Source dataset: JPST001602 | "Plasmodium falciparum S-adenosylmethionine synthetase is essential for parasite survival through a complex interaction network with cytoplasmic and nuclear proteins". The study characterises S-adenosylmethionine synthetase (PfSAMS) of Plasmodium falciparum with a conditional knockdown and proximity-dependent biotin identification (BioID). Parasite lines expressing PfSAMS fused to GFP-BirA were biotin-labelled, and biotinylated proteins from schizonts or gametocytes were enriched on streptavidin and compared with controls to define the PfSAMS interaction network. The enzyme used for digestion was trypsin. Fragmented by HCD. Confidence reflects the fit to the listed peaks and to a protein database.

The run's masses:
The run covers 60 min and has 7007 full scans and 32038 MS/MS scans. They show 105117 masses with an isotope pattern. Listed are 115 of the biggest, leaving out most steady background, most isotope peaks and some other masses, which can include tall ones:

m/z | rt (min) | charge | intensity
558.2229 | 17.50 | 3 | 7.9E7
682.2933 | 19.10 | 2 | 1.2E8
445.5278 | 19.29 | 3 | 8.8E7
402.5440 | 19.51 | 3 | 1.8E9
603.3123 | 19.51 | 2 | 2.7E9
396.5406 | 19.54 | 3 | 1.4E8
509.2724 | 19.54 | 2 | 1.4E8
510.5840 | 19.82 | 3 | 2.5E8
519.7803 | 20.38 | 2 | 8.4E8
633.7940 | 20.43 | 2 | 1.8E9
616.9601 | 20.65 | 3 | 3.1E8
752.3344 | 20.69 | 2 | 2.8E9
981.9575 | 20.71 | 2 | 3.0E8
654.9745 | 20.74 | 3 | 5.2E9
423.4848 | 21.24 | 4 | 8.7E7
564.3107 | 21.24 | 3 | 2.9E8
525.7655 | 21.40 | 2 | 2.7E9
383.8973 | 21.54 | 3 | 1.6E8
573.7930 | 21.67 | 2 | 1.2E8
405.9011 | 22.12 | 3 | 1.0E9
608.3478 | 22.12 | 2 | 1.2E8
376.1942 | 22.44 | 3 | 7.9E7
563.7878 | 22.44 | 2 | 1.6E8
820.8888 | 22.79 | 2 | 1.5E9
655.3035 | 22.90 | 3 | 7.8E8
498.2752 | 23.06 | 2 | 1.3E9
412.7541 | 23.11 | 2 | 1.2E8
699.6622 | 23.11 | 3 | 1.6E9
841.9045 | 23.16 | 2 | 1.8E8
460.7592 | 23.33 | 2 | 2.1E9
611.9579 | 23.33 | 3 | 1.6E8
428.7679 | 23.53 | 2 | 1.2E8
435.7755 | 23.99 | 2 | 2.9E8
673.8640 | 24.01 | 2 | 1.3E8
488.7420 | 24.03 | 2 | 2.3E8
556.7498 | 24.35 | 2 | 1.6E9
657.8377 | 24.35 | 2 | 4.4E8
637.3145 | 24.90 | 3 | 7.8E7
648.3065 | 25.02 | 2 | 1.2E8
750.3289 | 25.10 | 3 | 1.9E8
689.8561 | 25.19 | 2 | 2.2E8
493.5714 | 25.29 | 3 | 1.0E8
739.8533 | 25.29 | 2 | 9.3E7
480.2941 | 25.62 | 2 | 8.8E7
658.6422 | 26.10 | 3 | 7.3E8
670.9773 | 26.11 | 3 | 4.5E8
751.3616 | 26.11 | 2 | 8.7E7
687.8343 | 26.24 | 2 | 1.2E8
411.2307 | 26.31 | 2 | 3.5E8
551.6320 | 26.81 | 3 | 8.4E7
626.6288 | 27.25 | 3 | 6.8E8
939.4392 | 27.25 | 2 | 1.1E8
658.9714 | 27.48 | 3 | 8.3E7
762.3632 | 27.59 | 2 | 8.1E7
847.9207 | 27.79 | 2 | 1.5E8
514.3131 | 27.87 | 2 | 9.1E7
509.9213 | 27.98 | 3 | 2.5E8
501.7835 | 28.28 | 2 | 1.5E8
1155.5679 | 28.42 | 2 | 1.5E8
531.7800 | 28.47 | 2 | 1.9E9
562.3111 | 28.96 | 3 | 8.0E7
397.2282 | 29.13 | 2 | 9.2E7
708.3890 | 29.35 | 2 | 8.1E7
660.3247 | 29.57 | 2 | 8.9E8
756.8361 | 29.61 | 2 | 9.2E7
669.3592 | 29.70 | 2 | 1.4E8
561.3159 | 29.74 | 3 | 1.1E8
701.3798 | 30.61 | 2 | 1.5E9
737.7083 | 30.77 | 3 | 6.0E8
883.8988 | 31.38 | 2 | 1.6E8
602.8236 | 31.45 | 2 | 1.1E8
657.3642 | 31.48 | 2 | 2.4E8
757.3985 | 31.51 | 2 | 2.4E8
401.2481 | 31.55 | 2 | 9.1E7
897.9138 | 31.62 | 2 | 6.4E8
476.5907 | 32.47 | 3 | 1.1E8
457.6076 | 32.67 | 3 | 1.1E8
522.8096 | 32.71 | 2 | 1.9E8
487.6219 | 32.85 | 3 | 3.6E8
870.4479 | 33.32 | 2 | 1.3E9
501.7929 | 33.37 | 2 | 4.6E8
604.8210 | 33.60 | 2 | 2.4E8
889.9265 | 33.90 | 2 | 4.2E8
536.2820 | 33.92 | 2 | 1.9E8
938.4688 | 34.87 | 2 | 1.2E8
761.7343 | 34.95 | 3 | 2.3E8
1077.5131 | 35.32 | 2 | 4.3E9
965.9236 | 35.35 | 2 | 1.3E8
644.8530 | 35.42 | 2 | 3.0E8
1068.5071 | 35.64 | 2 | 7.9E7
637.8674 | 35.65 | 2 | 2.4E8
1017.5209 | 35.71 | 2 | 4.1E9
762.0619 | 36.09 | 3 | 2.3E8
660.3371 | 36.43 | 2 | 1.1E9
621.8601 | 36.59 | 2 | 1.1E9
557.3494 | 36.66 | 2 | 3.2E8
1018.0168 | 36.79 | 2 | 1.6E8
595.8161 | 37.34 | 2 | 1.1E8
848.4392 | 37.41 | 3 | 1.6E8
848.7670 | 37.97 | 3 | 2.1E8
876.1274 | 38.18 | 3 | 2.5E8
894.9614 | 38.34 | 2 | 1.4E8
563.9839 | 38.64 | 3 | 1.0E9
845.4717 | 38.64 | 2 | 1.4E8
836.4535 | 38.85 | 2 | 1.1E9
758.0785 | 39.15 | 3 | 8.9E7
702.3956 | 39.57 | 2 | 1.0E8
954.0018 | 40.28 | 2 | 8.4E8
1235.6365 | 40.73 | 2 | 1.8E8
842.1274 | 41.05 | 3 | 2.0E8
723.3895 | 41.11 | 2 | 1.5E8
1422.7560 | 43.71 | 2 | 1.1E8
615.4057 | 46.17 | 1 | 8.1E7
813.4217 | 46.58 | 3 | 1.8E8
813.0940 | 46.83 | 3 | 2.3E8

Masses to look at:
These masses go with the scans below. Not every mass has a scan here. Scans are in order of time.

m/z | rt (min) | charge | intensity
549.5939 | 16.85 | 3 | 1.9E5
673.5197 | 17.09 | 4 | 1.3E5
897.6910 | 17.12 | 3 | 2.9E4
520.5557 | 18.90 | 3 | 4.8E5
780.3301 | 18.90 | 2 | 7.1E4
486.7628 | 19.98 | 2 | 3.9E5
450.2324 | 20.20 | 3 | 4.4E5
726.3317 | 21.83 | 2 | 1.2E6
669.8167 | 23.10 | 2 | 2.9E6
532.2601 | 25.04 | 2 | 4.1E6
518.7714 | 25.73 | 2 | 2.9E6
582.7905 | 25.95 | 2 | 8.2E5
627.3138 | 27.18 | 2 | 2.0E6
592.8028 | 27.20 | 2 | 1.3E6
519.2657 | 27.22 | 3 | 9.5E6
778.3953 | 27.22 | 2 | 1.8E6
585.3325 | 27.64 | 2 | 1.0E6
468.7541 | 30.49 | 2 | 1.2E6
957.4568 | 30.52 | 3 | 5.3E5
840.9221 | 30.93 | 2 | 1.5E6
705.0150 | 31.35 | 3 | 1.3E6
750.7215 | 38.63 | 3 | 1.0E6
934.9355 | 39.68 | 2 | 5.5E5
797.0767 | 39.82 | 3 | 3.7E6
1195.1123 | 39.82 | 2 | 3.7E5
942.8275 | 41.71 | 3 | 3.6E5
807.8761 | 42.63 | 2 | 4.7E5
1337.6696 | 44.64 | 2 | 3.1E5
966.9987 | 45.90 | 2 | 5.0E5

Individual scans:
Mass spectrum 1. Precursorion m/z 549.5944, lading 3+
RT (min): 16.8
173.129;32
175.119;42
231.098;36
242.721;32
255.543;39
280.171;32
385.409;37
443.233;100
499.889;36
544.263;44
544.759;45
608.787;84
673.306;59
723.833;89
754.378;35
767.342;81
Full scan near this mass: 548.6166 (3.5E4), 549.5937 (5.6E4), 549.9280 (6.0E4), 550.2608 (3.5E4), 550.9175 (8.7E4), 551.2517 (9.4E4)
Peak annotations: 175.119: y1, 280.171: y4^2+, 443.233: y7^2+, 544.263: y9^2+, 608.787: y10^2+, 673.306: y11^2+, 723.833: y12^2+, 767.342: y13^2+, 173.129: a2, 231.098: int(TE)
Match: LSTEESDNPDLRDR, probability 99%

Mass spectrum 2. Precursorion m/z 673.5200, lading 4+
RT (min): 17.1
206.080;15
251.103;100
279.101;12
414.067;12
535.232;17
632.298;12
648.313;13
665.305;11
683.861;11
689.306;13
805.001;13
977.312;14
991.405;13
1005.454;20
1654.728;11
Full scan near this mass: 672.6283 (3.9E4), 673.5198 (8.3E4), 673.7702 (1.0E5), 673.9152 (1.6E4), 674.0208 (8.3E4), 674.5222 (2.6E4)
Peak annotations: 535.232: y4, 648.313: y5, 1005.454: y8, 689.306: y11^2+, 991.405: y16^2+, 805.001: y19^3+, 279.101: b2, 251.103: a2
Match: DYYMHC[+57.0215]DNNTDEKDQNLNNC[+57.0215]K, probability 90%

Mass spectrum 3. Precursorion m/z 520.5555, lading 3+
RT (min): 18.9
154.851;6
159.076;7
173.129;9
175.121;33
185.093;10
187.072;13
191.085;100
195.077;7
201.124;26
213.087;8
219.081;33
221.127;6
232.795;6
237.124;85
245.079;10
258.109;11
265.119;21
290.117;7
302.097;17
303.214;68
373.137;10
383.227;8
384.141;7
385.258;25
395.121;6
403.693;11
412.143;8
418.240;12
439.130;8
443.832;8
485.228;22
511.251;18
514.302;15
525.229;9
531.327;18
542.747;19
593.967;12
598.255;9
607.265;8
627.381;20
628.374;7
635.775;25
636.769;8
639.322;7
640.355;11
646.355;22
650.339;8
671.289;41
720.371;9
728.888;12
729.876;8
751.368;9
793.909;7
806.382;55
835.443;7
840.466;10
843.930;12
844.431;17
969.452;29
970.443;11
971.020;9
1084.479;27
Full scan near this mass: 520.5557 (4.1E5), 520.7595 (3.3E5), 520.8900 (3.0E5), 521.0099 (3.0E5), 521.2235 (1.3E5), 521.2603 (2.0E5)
Peak annotations: 175.121: y1, 303.214: y2, 418.240: y3, 531.327: y4, 646.355: y5, 806.382: y6, 403.693: y6^2+, 969.452: y7, 485.228: y7^2+, 1084.479: y8, 542.747: y8^2+, 607.265: y9^2+, 635.775: y10^2+, 671.289: y11^2+, 219.081: b2, 290.117: b3, 514.302: y4-NH3, 598.255: y9-H2O^2+, 191.085: a2, 159.076: int(GE-CO), 187.072: int(GE), 245.079: int(ED), 258.109: int(AGE), 302.097: int(GED), 373.137: int(AGED), 439.130: int(DYC[+57.0215])
Match: SMAGEDYC[+57.0215]DIDKR, probability 99%

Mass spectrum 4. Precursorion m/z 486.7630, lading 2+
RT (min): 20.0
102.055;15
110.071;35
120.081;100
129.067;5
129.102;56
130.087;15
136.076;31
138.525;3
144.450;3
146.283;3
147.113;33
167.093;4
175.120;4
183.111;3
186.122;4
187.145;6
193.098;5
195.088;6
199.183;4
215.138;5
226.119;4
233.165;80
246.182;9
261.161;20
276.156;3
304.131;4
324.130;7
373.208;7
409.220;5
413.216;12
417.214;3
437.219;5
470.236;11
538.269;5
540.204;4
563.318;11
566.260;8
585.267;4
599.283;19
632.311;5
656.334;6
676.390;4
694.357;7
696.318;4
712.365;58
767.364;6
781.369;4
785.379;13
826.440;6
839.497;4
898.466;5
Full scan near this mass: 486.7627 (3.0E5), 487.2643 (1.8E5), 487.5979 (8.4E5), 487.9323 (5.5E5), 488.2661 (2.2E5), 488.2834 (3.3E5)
Peak annotations: 147.113: y1, 276.156: y2, 413.216: y3, 470.236: y4, 599.283: y5, 712.365: y6, 261.161: b2, 129.102: y1-H2O, 130.087: y1-NH3, 694.357: y6-H2O, 233.165: a2, 167.093: int(GH-CO), 195.088: int(GH), 324.130: int(EGH), 437.219: int(LEGH), 102.055: E immonium, 110.071: H immonium, 120.081: F immonium
Match: FILEGHEK, probability 99%

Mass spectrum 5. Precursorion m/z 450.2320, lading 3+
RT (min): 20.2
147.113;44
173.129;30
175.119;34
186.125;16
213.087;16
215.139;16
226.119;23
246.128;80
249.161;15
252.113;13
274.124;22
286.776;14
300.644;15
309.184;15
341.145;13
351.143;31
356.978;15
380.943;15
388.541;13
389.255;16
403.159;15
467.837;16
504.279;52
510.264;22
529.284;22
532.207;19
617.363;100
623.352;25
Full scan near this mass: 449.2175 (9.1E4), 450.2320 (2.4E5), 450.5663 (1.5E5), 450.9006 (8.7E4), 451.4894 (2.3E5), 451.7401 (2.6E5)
Peak annotations: 147.113: y1, 389.255: y3, 504.279: y4, 617.363: y5, 309.184: y5^2+, 274.124: b2, 403.159: b3, 532.207: b4, 529.284: y9-H2O^2+, 246.128: a2
Match: C[+57.0215]IEETVLDNKK, probability 99%

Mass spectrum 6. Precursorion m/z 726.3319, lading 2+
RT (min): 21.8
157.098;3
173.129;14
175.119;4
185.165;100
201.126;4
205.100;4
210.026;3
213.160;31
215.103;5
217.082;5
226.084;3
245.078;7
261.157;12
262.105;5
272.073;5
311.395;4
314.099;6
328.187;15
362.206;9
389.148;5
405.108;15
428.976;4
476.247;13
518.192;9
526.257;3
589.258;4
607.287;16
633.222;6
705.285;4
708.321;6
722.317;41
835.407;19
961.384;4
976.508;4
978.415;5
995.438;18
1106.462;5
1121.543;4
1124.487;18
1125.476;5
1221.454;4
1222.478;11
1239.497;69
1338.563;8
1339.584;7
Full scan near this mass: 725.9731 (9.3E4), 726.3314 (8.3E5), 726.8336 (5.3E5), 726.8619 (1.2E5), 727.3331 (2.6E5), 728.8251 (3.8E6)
Peak annotations: 261.157: y2, 362.206: y3, 476.247: y4, 607.287: y5, 722.317: y6, 835.407: y7, 995.438: y8, 1124.487: y9, 1239.497: y10, 1338.563: y11, 213.160: b2, 328.187: b3, 705.285: y6-NH3, 978.415: y8-NH3, 1106.462: y9-H2O, 1222.478: y10-NH3, 185.165: a2, 215.103: int(VD), 217.082: int(DE-CO), 245.078: int(DE), 389.148: int(C[+57.0215]ID), 405.108: int(DEC[+57.0215]), 518.192: int(DEC[+57.0215]I)
Match: IVDEC[+57.0215]IDMNTNK, probability 99%

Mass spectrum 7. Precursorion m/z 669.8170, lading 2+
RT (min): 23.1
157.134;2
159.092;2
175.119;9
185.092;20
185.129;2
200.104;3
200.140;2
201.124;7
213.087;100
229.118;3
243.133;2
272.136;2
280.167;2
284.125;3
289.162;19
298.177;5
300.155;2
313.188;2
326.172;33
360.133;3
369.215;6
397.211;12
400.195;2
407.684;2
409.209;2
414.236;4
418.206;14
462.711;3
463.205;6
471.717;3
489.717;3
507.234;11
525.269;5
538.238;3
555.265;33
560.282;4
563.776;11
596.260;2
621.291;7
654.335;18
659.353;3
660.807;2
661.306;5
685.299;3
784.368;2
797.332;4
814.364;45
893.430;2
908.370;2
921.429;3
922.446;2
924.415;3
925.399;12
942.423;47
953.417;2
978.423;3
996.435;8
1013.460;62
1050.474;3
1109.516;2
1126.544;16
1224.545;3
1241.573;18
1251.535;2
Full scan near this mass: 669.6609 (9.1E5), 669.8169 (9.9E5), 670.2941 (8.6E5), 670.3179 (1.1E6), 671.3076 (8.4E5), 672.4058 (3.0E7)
Peak annotations: 175.119: y1, 289.162: y2, 418.206: y3, 555.265: y4, 654.335: y5, 814.364: y6, 407.684: y6^2+, 942.423: y7, 471.717: y7^2+, 1013.460: y8, 507.234: y8^2+, 1126.544: y9, 563.776: y9^2+, 1241.573: y10, 621.291: y10^2+, 213.087: b2, 326.172: b3, 397.211: b4, 525.269: b5, 685.299: b6, 784.368: b7, 921.429: b8, 1050.474: b9, 272.136: y2-NH3, 400.195: y3-H2O, 538.238: y4-NH3, 797.332: y6-NH3, 924.415: y7-H2O, 925.399: y7-NH3, 462.711: y7-H2O^2+, 463.205: y7-NH3^2+, 996.435: y8-NH3, 1109.516: y9-NH3, 1224.545: y10-NH3, 185.092: a2, 298.177: a3, 369.215: a4, 893.430: a8, 660.807: precursor-H2O^2+, 661.306: precursor-NH3^2+, 157.134: int(IA-CO), 185.129: int(IA), 200.104: int(AQ), 201.124: int(DI-CO), 229.118: int(DI), 300.155: int(DIA), 313.188: int(IAQ), 360.133: int(AQC[+57.0215])
Match: PDIAQC[+57.0215]VHENR, probability 99%

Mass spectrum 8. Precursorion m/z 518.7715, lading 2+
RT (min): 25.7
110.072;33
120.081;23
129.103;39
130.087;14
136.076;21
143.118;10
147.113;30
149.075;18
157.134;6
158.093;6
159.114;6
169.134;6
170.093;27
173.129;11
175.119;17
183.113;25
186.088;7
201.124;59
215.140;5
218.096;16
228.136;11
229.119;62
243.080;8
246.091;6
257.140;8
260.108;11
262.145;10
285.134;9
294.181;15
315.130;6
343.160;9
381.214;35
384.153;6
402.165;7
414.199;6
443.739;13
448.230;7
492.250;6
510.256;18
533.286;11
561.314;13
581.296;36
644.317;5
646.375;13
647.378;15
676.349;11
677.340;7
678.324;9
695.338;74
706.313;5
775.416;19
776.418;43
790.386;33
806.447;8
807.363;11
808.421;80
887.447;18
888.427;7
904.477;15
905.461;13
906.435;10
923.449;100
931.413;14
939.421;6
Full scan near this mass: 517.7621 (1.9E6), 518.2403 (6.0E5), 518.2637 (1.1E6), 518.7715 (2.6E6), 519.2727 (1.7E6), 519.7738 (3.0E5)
Peak annotations: 147.113: y1, 294.181: y2, 381.214: y3, 510.256: y4, 581.296: y5, 695.338: y6, 808.421: y7, 923.449: y8, 229.119: b2, 129.103: y1-H2O, 130.087: y1-NH3, 492.250: y4-H2O, 201.124: a2, 158.093: int(NA-CO), 186.088: int(NA), 228.136: int(IN), 315.130: int(NAE), 343.160: int(DIN), 402.165: int(NAES), 414.199: int(DINA), 120.081: F immonium
Match: IDINAESFK, probability 99%

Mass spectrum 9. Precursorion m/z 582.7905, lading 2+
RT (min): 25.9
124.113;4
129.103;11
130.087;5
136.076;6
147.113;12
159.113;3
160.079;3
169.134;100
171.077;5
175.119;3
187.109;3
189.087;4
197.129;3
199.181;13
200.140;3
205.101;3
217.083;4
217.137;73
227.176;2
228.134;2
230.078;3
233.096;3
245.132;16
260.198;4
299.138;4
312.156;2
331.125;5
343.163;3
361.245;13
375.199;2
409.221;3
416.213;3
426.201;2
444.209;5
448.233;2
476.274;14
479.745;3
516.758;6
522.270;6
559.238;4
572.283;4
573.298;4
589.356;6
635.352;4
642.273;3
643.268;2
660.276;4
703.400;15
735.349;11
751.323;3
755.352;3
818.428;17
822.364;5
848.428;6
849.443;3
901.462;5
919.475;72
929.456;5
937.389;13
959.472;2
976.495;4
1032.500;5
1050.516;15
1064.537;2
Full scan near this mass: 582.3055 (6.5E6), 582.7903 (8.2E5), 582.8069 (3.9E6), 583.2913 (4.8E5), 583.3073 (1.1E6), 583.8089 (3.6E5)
Peak annotations: 175.119: y1, 409.221: y3, 572.283: y4, 735.349: y5, 848.428: y6, 976.495: y7, 189.087: b2, 416.213: y6-NH3^2+, 959.472: y7-NH3, 479.745: y7-H2O^2+, 171.077: b2-H2O, 299.138: b3-H2O, 136.076: Y immonium
Match: STQIYYFSR, probability 90%

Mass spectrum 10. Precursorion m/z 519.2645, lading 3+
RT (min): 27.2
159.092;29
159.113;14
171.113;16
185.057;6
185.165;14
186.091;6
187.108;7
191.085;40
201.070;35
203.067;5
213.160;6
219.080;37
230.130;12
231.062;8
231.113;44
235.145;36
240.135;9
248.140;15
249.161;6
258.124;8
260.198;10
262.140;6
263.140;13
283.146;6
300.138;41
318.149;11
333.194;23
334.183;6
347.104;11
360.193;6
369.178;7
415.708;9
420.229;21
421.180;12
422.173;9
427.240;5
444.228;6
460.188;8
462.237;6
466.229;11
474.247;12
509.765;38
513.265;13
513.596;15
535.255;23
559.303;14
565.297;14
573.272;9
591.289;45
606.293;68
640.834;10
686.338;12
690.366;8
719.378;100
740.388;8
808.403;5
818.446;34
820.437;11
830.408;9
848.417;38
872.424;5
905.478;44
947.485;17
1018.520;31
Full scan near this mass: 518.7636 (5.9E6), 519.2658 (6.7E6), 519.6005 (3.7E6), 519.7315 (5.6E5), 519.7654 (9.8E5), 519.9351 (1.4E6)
Peak annotations: 333.194: y2, 462.237: y3, 591.289: y4, 719.378: y5, 360.193: y5^2+, 848.417: y6, 947.485: y7, 474.247: y7^2+, 1018.520: y8, 509.765: y8^2+, 559.303: y9^2+, 640.834: y10^2+, 444.228: y3-H2O, 573.272: y4-H2O, 830.408: y6-H2O, 415.708: y6-H2O^2+, 258.124: b2-H2O, 422.173: b3-NH3, 690.366: b6-H2O, 248.140: a2, 513.265: precursor-H2O^3+, 513.596: precursor-NH3^3+, 171.113: int(VA), 235.145: int(YV-CO), 263.140: int(YV), 159.092: W immonium
Match: QFYVAVEKEEWK, probability 99%
Looks chimeric with: MSVLADC[+57.0215]LK, 2+, precursor 518.76. Ions: 219.080: b2, 260.198: y2, 318.149: b3, 420.229: y3, 535.255: y4, 606.293: y5, 818.446: y7, 905.478: y8

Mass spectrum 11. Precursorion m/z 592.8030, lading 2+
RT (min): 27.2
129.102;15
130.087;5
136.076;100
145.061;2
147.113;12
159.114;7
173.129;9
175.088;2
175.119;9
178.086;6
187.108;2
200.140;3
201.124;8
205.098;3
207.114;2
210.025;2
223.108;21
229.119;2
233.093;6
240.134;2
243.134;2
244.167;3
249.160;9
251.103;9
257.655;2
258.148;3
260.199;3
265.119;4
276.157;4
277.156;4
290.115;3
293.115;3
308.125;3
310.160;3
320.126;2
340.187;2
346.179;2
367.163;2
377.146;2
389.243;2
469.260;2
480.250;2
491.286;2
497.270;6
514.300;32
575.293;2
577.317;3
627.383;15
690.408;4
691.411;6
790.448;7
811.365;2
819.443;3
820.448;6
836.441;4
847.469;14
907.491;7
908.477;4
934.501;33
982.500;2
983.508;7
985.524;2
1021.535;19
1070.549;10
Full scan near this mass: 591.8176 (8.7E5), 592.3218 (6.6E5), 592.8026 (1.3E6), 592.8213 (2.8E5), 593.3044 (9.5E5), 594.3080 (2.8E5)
Peak annotations: 175.119: y1, 514.300: y4, 627.383: y5, 790.448: y6, 847.469: y7, 934.501: y8, 1021.535: y9, 251.103: b2, 497.270: y4-NH3, 233.093: b2-H2O, 320.126: b3-H2O, 377.146: b4-H2O, 223.108: a2, 145.061: int(SG), 243.134: int(LE), 249.160: int(YL-CO), 277.156: int(YL), 290.115: int(SGY-H2O), 308.125: int(SGY), 340.187: int(PLE), 136.076: Y immonium
Match: YSSGYLPLER, probability 99%

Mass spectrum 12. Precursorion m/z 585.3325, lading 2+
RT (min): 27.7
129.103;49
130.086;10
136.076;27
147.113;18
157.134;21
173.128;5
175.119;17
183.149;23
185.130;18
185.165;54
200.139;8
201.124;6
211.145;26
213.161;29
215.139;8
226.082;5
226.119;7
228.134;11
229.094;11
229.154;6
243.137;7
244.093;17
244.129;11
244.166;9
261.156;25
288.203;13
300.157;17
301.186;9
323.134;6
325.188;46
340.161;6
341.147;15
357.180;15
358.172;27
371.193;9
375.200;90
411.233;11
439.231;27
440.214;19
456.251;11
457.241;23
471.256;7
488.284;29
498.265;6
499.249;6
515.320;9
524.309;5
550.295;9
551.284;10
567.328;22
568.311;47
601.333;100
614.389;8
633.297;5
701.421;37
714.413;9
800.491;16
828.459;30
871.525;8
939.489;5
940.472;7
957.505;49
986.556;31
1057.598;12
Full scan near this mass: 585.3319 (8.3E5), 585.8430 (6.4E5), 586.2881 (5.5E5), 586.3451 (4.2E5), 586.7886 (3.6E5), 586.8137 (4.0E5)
Peak annotations: 175.119: y1, 288.203: y2, 601.333: y5, 714.413: y6, 828.459: y7, 957.505: y8, 213.161: b2, 456.251: b4, 939.489: y8-H2O, 940.472: y8-NH3, 185.165: a2, 325.188: int(NIP), 357.180: int(LEN)
Match: VLENIPSELR, probability 99%

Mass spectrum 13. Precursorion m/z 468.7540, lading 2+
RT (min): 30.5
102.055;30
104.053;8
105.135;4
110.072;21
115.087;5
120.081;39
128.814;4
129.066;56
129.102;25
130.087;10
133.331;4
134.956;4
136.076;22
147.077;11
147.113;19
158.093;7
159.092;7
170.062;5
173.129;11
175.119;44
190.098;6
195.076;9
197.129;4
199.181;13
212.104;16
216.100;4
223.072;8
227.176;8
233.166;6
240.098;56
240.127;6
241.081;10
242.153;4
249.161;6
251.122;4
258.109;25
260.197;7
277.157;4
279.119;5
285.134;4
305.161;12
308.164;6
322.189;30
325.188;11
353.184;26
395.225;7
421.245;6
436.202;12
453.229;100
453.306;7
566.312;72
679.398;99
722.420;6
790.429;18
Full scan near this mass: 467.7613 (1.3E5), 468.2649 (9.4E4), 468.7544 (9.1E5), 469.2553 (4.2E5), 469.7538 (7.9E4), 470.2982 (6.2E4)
Peak annotations: 175.119: y1, 322.189: y2, 453.229: y3, 566.312: y4, 679.398: y5, 258.109: b2, 158.093: y1-NH3, 305.161: y2-NH3, 436.202: y3-NH3, 790.429: y6-NH3, 240.098: b2-H2O, 241.081: b2-NH3, 353.184: b3-H2O, 102.055: a1, 199.181: int(LI-CO), 227.176: int(LI), 242.153: int(QL), 251.122: int(MF-CO), 279.119: int(MF), 104.053: M immonium, 120.081: F immonium
Match: EQLIMFR, probability 99%

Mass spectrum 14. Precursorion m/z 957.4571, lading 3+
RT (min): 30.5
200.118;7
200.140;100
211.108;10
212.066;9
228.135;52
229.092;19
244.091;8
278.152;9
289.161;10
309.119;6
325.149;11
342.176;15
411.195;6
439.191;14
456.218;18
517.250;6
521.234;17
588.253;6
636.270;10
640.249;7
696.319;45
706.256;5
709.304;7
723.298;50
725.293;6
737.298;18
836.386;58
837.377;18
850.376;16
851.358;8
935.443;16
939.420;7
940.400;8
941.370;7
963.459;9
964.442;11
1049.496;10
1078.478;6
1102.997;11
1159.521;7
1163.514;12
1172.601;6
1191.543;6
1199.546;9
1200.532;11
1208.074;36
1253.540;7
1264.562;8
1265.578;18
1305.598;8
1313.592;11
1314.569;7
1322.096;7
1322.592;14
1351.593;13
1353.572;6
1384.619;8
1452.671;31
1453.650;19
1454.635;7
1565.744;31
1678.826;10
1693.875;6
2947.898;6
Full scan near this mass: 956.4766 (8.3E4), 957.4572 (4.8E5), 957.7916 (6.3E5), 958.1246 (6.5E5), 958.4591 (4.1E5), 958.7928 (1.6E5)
Peak annotations: 278.152: y2, 521.234: y4, 636.270: y5, 723.298: y6, 836.386: y7, 935.443: y8, 1049.496: y9, 1163.514: y10, 1264.562: y11, 1351.593: y12, 1452.671: y13, 1565.744: y14, 1678.826: y15, 1102.997: y19^2+, 1159.521: y20^2+, 1208.074: y21^2+, 1322.096: y23^2+, 228.135: b2, 342.176: b3, 456.218: b4, 1305.598: b11, 1199.546: y21-NH3^2+, 1313.592: y23-NH3^2+, 211.108: b2-NH3, 325.149: b3-NH3, 439.191: b4-NH3, 588.253: b10-NH3^2+, 200.140: a2, 229.092: int(NN), 244.091: int(NE), 737.298: int(PIC[+57.0215]DNH), 1322.592: y23^2+ isotope
Match: NLNNPIC[+57.0215]DNHIITSTNNVISDNEMK, probability 99%

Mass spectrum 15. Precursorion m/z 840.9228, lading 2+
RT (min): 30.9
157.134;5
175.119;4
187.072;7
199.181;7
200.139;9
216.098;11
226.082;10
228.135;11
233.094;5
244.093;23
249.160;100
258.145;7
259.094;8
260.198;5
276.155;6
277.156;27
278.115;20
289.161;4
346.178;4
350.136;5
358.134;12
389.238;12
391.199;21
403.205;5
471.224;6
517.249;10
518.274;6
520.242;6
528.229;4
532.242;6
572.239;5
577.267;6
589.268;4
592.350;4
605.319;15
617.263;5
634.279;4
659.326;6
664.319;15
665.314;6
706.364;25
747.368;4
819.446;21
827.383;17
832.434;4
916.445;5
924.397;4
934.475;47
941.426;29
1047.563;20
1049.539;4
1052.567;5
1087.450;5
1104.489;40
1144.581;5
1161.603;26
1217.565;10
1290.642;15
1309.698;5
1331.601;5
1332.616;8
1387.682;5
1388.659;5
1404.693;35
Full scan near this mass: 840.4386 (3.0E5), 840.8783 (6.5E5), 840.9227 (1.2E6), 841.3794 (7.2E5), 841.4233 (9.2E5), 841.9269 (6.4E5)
Peak annotations: 276.155: y2, 389.238: y3, 605.319: y5, 706.364: y6, 819.446: y7, 934.475: y8, 1047.563: y9, 1161.603: y10, 1290.642: y11, 1404.693: y12, 277.156: b2, 391.199: b3, 520.242: b4, 634.279: b5, 747.368: b6, 258.145: y2-H2O, 1144.581: y10-NH3, 617.263: b5-NH3, 1387.682: b12-H2O, 1388.659: b12-NH3, 249.160: a2, 200.139: int(IN-CO), 216.098: int(NE-CO), 226.082: int(NE-H2O), 228.135: int(IN), 244.093: int(NE), 358.134: int(NEN), 471.224: int(INEN)
Match: YINENIDLTSELEK, probability 99%
Looks chimeric with: GEYNLYNYFNNNR, 2+, precursor 840.88. Ions: 175.119: y1, 187.072: b2, 289.161: y2, 350.136: b3, 403.205: y3, 517.249: y4, 577.267: b5, 664.319: y5, 827.383: y6, 941.426: y7, 1104.489: y8, 1217.565: y9

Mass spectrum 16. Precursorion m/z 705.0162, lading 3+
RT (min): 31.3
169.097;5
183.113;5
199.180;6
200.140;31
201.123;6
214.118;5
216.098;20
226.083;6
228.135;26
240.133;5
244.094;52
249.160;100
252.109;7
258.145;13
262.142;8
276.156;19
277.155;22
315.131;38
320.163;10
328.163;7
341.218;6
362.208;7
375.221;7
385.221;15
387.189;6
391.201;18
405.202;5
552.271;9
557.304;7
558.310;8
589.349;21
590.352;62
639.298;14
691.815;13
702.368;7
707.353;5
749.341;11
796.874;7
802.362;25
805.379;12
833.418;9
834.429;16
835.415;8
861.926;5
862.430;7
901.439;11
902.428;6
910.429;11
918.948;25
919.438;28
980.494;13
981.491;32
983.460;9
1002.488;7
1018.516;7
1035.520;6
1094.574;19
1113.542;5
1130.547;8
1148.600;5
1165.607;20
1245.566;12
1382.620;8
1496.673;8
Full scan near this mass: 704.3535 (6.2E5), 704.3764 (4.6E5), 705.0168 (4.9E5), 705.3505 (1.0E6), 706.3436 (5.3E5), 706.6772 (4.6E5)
Peak annotations: 276.156: y2, 405.202: y3, 552.271: y4, 639.298: y5, 802.362: y6, 901.439: y7, 1002.488: y8, 1130.547: y9, 1245.566: y10, 1382.620: y11, 691.815: y11^2+, 1496.673: y12, 805.379: y13^2+, 861.926: y14^2+, 918.948: y15^2+, 277.155: b2, 391.201: b3, 919.438: b15^2+, 258.145: y2-H2O, 387.189: y3-H2O, 796.874: y13-NH3^2+, 910.429: b15-H2O^2+, 249.160: a2, 183.113: int(TV-H2O), 200.140: int(IN-CO), 201.123: int(TV), 216.098: int(DQ-CO), 228.135: int(IN), 244.094: int(DQ), 252.109: int(NH), 341.218: int(INI), 862.430: y14^2+ isotope
Match: YINILNHDQTVYSFEEK, probability 99%

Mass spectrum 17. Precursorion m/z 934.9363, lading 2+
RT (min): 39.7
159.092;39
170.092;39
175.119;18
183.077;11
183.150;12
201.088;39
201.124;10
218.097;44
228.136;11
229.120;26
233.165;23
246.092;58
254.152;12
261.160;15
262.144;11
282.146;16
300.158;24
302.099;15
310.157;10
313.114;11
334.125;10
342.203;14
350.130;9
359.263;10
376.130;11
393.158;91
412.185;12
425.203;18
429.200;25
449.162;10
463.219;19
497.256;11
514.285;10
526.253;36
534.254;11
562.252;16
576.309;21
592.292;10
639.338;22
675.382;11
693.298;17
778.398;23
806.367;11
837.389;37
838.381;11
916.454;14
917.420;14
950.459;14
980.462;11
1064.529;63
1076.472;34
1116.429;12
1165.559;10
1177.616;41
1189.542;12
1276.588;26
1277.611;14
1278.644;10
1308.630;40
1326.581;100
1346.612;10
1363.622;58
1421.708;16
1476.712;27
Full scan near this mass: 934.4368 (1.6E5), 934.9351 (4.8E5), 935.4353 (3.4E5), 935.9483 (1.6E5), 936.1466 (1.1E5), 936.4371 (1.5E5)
Peak annotations: 262.144: y2, 425.203: y3, 526.253: y4, 639.338: y5, 916.454: y7, 1076.472: y8, 1189.542: y9, 1276.588: y10, 1363.622: y11, 1476.712: y12, 246.092: b2, 393.158: b3, 1346.612: y11-NH3, 376.130: b3-NH3, 1326.581: b11-NH3, 218.097: a2
Match: NMFISSIC[+57.0215]NYLTYDK, probability 99%

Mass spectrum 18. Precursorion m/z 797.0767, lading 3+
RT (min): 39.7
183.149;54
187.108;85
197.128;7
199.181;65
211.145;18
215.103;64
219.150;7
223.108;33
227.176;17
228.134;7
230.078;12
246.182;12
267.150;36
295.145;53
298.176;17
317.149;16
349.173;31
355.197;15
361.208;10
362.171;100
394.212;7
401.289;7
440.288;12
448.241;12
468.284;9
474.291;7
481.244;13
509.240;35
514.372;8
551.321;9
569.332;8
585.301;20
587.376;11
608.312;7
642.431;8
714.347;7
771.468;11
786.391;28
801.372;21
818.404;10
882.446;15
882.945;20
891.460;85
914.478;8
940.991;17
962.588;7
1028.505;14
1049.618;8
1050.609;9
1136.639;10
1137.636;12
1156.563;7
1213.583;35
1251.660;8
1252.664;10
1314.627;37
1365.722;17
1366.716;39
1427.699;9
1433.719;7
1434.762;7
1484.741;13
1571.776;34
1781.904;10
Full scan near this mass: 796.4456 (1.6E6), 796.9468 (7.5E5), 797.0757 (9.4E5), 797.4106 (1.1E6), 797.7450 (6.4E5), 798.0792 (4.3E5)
Peak annotations: 349.173: y3, 448.241: y4, 585.301: y5, 714.347: y6, 801.372: y7, 1028.505: y9, 1156.563: y10, 1213.583: y11, 1314.627: y12, 1427.699: y13, 1484.741: y14, 1571.776: y15, 786.391: y15^2+, 1781.904: y17, 891.460: y17^2+, 940.991: y18^2+, 215.103: b2, 362.171: b3, 509.240: b4, 608.312: b5, 882.446: y17-H2O^2+, 882.945: y17-NH3^2+, 187.108: a2, 481.244: a4, 183.149: int(PI-CO), 197.128: int(VP), 211.145: int(PI), 228.134: int(NL), 267.150: int(FF-CO), 295.145: int(FF), 298.176: int(PIS), 355.197: int(PISG), 394.212: int(VFF), 468.284: int(PISGL), 569.332: int(PISGLT)
Match: DVFFVPISGLTGQNLSEHVSDK, probability 99%

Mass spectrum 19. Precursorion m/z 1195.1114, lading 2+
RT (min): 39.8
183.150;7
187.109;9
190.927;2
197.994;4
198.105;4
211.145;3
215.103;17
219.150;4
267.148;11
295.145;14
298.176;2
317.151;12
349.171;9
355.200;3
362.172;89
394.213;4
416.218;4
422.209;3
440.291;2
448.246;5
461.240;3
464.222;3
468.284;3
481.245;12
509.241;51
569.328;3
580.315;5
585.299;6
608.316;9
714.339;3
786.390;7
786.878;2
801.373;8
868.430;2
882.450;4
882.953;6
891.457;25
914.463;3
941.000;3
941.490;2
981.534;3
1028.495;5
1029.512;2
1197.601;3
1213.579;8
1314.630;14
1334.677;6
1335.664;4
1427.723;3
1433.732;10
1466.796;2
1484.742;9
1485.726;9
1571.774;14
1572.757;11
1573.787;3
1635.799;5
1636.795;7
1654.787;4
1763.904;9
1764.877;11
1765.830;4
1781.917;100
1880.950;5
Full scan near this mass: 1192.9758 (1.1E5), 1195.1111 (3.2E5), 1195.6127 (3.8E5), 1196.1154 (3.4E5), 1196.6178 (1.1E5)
The same neutral mass as scan 18, in a different charge state and at about the same time. Recurring here: scan 18's y12, y13, y14, y15, y15^2+, y17, y17^2+ and y18^2+.
Peak annotations: 349.171: y3, 448.246: y4, 585.299: y5, 714.339: y6, 801.373: y7, 914.463: y8, 1028.495: y9, 1213.579: y11, 1314.630: y12, 1427.723: y13, 1484.742: y14, 1571.774: y15, 786.390: y15^2+, 1781.917: y17, 891.457: y17^2+, 1880.950: y18, 941.000: y18^2+, 215.103: b2, 362.172: b3, 509.241: b4, 608.316: b5, 1763.904: y17-H2O, 1764.877: y17-NH3, 882.450: y17-H2O^2+, 882.953: y17-NH3^2+, 187.109: a2, 481.245: a4, 580.315: a5, 183.150: int(PI-CO), 211.145: int(PI), 267.148: int(FF-CO), 295.145: int(FF), 298.176: int(PIS), 355.200: int(PISG), 394.213: int(VFF), 468.284: int(PISGL), 569.328: int(PISGLT)
Match: DVFFVPISGLTGQNLSEHVSDK, probability 99%

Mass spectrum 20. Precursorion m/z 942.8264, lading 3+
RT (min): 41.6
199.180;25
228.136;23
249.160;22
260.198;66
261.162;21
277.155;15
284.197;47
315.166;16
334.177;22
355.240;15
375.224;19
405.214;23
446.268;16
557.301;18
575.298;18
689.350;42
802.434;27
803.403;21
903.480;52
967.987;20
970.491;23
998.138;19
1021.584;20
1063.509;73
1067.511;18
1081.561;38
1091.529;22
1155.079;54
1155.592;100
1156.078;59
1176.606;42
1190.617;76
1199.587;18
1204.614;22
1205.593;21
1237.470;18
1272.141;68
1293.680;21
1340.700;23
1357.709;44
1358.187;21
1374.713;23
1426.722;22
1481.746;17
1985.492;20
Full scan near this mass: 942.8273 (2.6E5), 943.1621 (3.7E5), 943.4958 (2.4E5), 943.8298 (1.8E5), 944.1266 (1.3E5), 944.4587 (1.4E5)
Peak annotations: 260.198: y2, 375.224: y3, 446.268: y4, 575.298: y5, 689.350: y6, 802.434: y7, 903.480: y8, 1063.509: y9, 1176.606: y10, 967.987: y16^2+, 1081.561: y18^2+, 1155.079: y19^2+, 1190.617: y20^2+, 1272.141: y21^2+, 284.197: b3, 1374.713: b12, 1340.700: b23^2+, 557.301: y5-H2O, 1357.709: b12-NH3, 228.136: int(NI), 249.160: int(IY-CO), 277.155: int(IY), 334.177: int(GIY), 405.214: int(GIYA)
Match: LGIYAFNIRPNDLYLC[+57.0215]TLNEADLK, probability 99%

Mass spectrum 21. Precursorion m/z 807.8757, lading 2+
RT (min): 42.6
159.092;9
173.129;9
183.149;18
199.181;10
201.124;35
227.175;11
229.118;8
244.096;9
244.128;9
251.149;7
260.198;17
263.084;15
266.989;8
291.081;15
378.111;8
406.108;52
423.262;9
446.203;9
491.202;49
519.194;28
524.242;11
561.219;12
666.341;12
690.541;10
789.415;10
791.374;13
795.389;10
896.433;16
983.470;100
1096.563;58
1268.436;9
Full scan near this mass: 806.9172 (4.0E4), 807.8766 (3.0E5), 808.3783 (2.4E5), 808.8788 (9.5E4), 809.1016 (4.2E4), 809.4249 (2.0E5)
Peak annotations: 260.198: y2, 423.262: y3, 666.341: y5, 795.389: y6, 896.433: y7, 983.470: y8, 1096.563: y9, 291.081: b2, 406.108: b3, 519.194: b4, 263.084: a2, 378.111: a3, 173.129: int(LS-CO), 199.181: int(IL-CO), 201.124: int(LS), 227.175: int(IL), 229.118: int(DI)
Match: C[+39.9949]FDILSTENEYIK, probability 75%

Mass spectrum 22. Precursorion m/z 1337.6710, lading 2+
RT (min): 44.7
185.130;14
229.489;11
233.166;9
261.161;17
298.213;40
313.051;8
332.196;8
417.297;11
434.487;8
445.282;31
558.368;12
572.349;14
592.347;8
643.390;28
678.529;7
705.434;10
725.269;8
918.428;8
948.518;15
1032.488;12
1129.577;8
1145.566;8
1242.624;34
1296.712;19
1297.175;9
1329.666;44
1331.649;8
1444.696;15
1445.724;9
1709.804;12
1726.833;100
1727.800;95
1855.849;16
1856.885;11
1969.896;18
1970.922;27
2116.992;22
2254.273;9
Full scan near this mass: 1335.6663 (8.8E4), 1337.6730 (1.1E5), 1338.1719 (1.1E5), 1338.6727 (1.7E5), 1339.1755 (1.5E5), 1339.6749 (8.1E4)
Peak annotations: 572.349: y5, 643.390: y6, 918.428: y8, 1032.488: y9, 1145.566: y10, 1242.624: y11, 1329.666: y12, 1444.696: y13, 1726.833: y16, 1855.849: y17, 1969.896: y18, 2116.992: y19, 185.130: b2, 298.213: b3, 445.282: b4, 558.368: b5, 705.434: b6, 948.518: b8, 1709.804: y16-NH3, 233.166: int(LF-CO), 261.161: int(LF)
Match: AILFLFNEPNADSPLNC[+57.0215]DAGNLIR, probability 99%

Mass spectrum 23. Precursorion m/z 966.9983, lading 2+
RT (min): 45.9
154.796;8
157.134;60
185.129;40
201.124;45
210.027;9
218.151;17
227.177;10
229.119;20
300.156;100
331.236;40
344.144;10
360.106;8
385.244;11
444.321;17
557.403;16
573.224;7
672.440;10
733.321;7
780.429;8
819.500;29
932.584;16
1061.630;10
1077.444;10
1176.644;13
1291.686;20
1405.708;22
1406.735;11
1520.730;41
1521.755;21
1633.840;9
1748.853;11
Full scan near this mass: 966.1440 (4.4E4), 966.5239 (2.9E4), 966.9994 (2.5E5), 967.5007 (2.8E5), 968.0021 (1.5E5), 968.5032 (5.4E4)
Peak annotations: 218.151: y2, 331.236: y3, 444.321: y4, 557.403: y5, 672.440: y6, 819.500: y7, 932.584: y8, 1061.630: y9, 1176.644: y10, 1291.686: y11, 1405.708: y12, 1520.730: y13, 1633.840: y14, 1748.853: y15, 185.129: b2, 300.156: b3, 201.124: y2-NH3, 157.134: a2, 227.177: int(LI), 229.119: int(ID), 344.144: int(DID), 360.106: int(DDE)
Match: AIDIDNDDELFDLILAK, probability 99%

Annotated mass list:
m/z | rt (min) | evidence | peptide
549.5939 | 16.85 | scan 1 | LSTEESDNPDLRDR
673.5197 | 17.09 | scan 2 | DYYMHC[+57.0215]DNNTDEKDQNLNNC[+57.0215]K
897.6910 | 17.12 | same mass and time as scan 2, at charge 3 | DYYMHC[+57.0215]DNNTDEKDQNLNNC[+57.0215]K
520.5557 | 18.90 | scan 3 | SMAGEDYC[+57.0215]DIDKR
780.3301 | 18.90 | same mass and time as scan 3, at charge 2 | SMAGEDYC[+57.0215]DIDKR
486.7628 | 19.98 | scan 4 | FILEGHEK
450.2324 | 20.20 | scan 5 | C[+57.0215]IEETVLDNKK
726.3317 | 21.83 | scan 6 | IVDEC[+57.0215]IDMNTNK
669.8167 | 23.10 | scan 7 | PDIAQC[+57.0215]VHENR
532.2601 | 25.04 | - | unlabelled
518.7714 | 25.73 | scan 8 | IDINAESFK
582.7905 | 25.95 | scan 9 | STQIYYFSR
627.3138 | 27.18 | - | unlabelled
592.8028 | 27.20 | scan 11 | YSSGYLPLER
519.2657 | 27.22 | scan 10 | QFYVAVEKEEWK
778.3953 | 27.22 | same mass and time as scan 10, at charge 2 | QFYVAVEKEEWK
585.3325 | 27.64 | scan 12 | VLENIPSELR
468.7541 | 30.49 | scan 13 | EQLIMFR
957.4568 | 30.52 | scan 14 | NLNNPIC[+57.0215]DNHIITSTNNVISDNEMK
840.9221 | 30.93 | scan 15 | YINENIDLTSELEK
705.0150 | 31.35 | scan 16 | YINILNHDQTVYSFEEK
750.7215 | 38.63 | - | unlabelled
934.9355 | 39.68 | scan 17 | NMFISSIC[+57.0215]NYLTYDK
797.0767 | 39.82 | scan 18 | DVFFVPISGLTGQNLSEHVSDK
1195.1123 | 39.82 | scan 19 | DVFFVPISGLTGQNLSEHVSDK
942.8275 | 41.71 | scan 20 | LGIYAFNIRPNDLYLC[+57.0215]TLNEADLK
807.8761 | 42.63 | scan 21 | C[+39.9949]FDILSTENEYIK (uncertain)
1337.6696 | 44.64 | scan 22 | AILFLFNEPNADSPLNC[+57.0215]DAGNLIR
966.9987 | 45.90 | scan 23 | AIDIDNDDELFDLILAK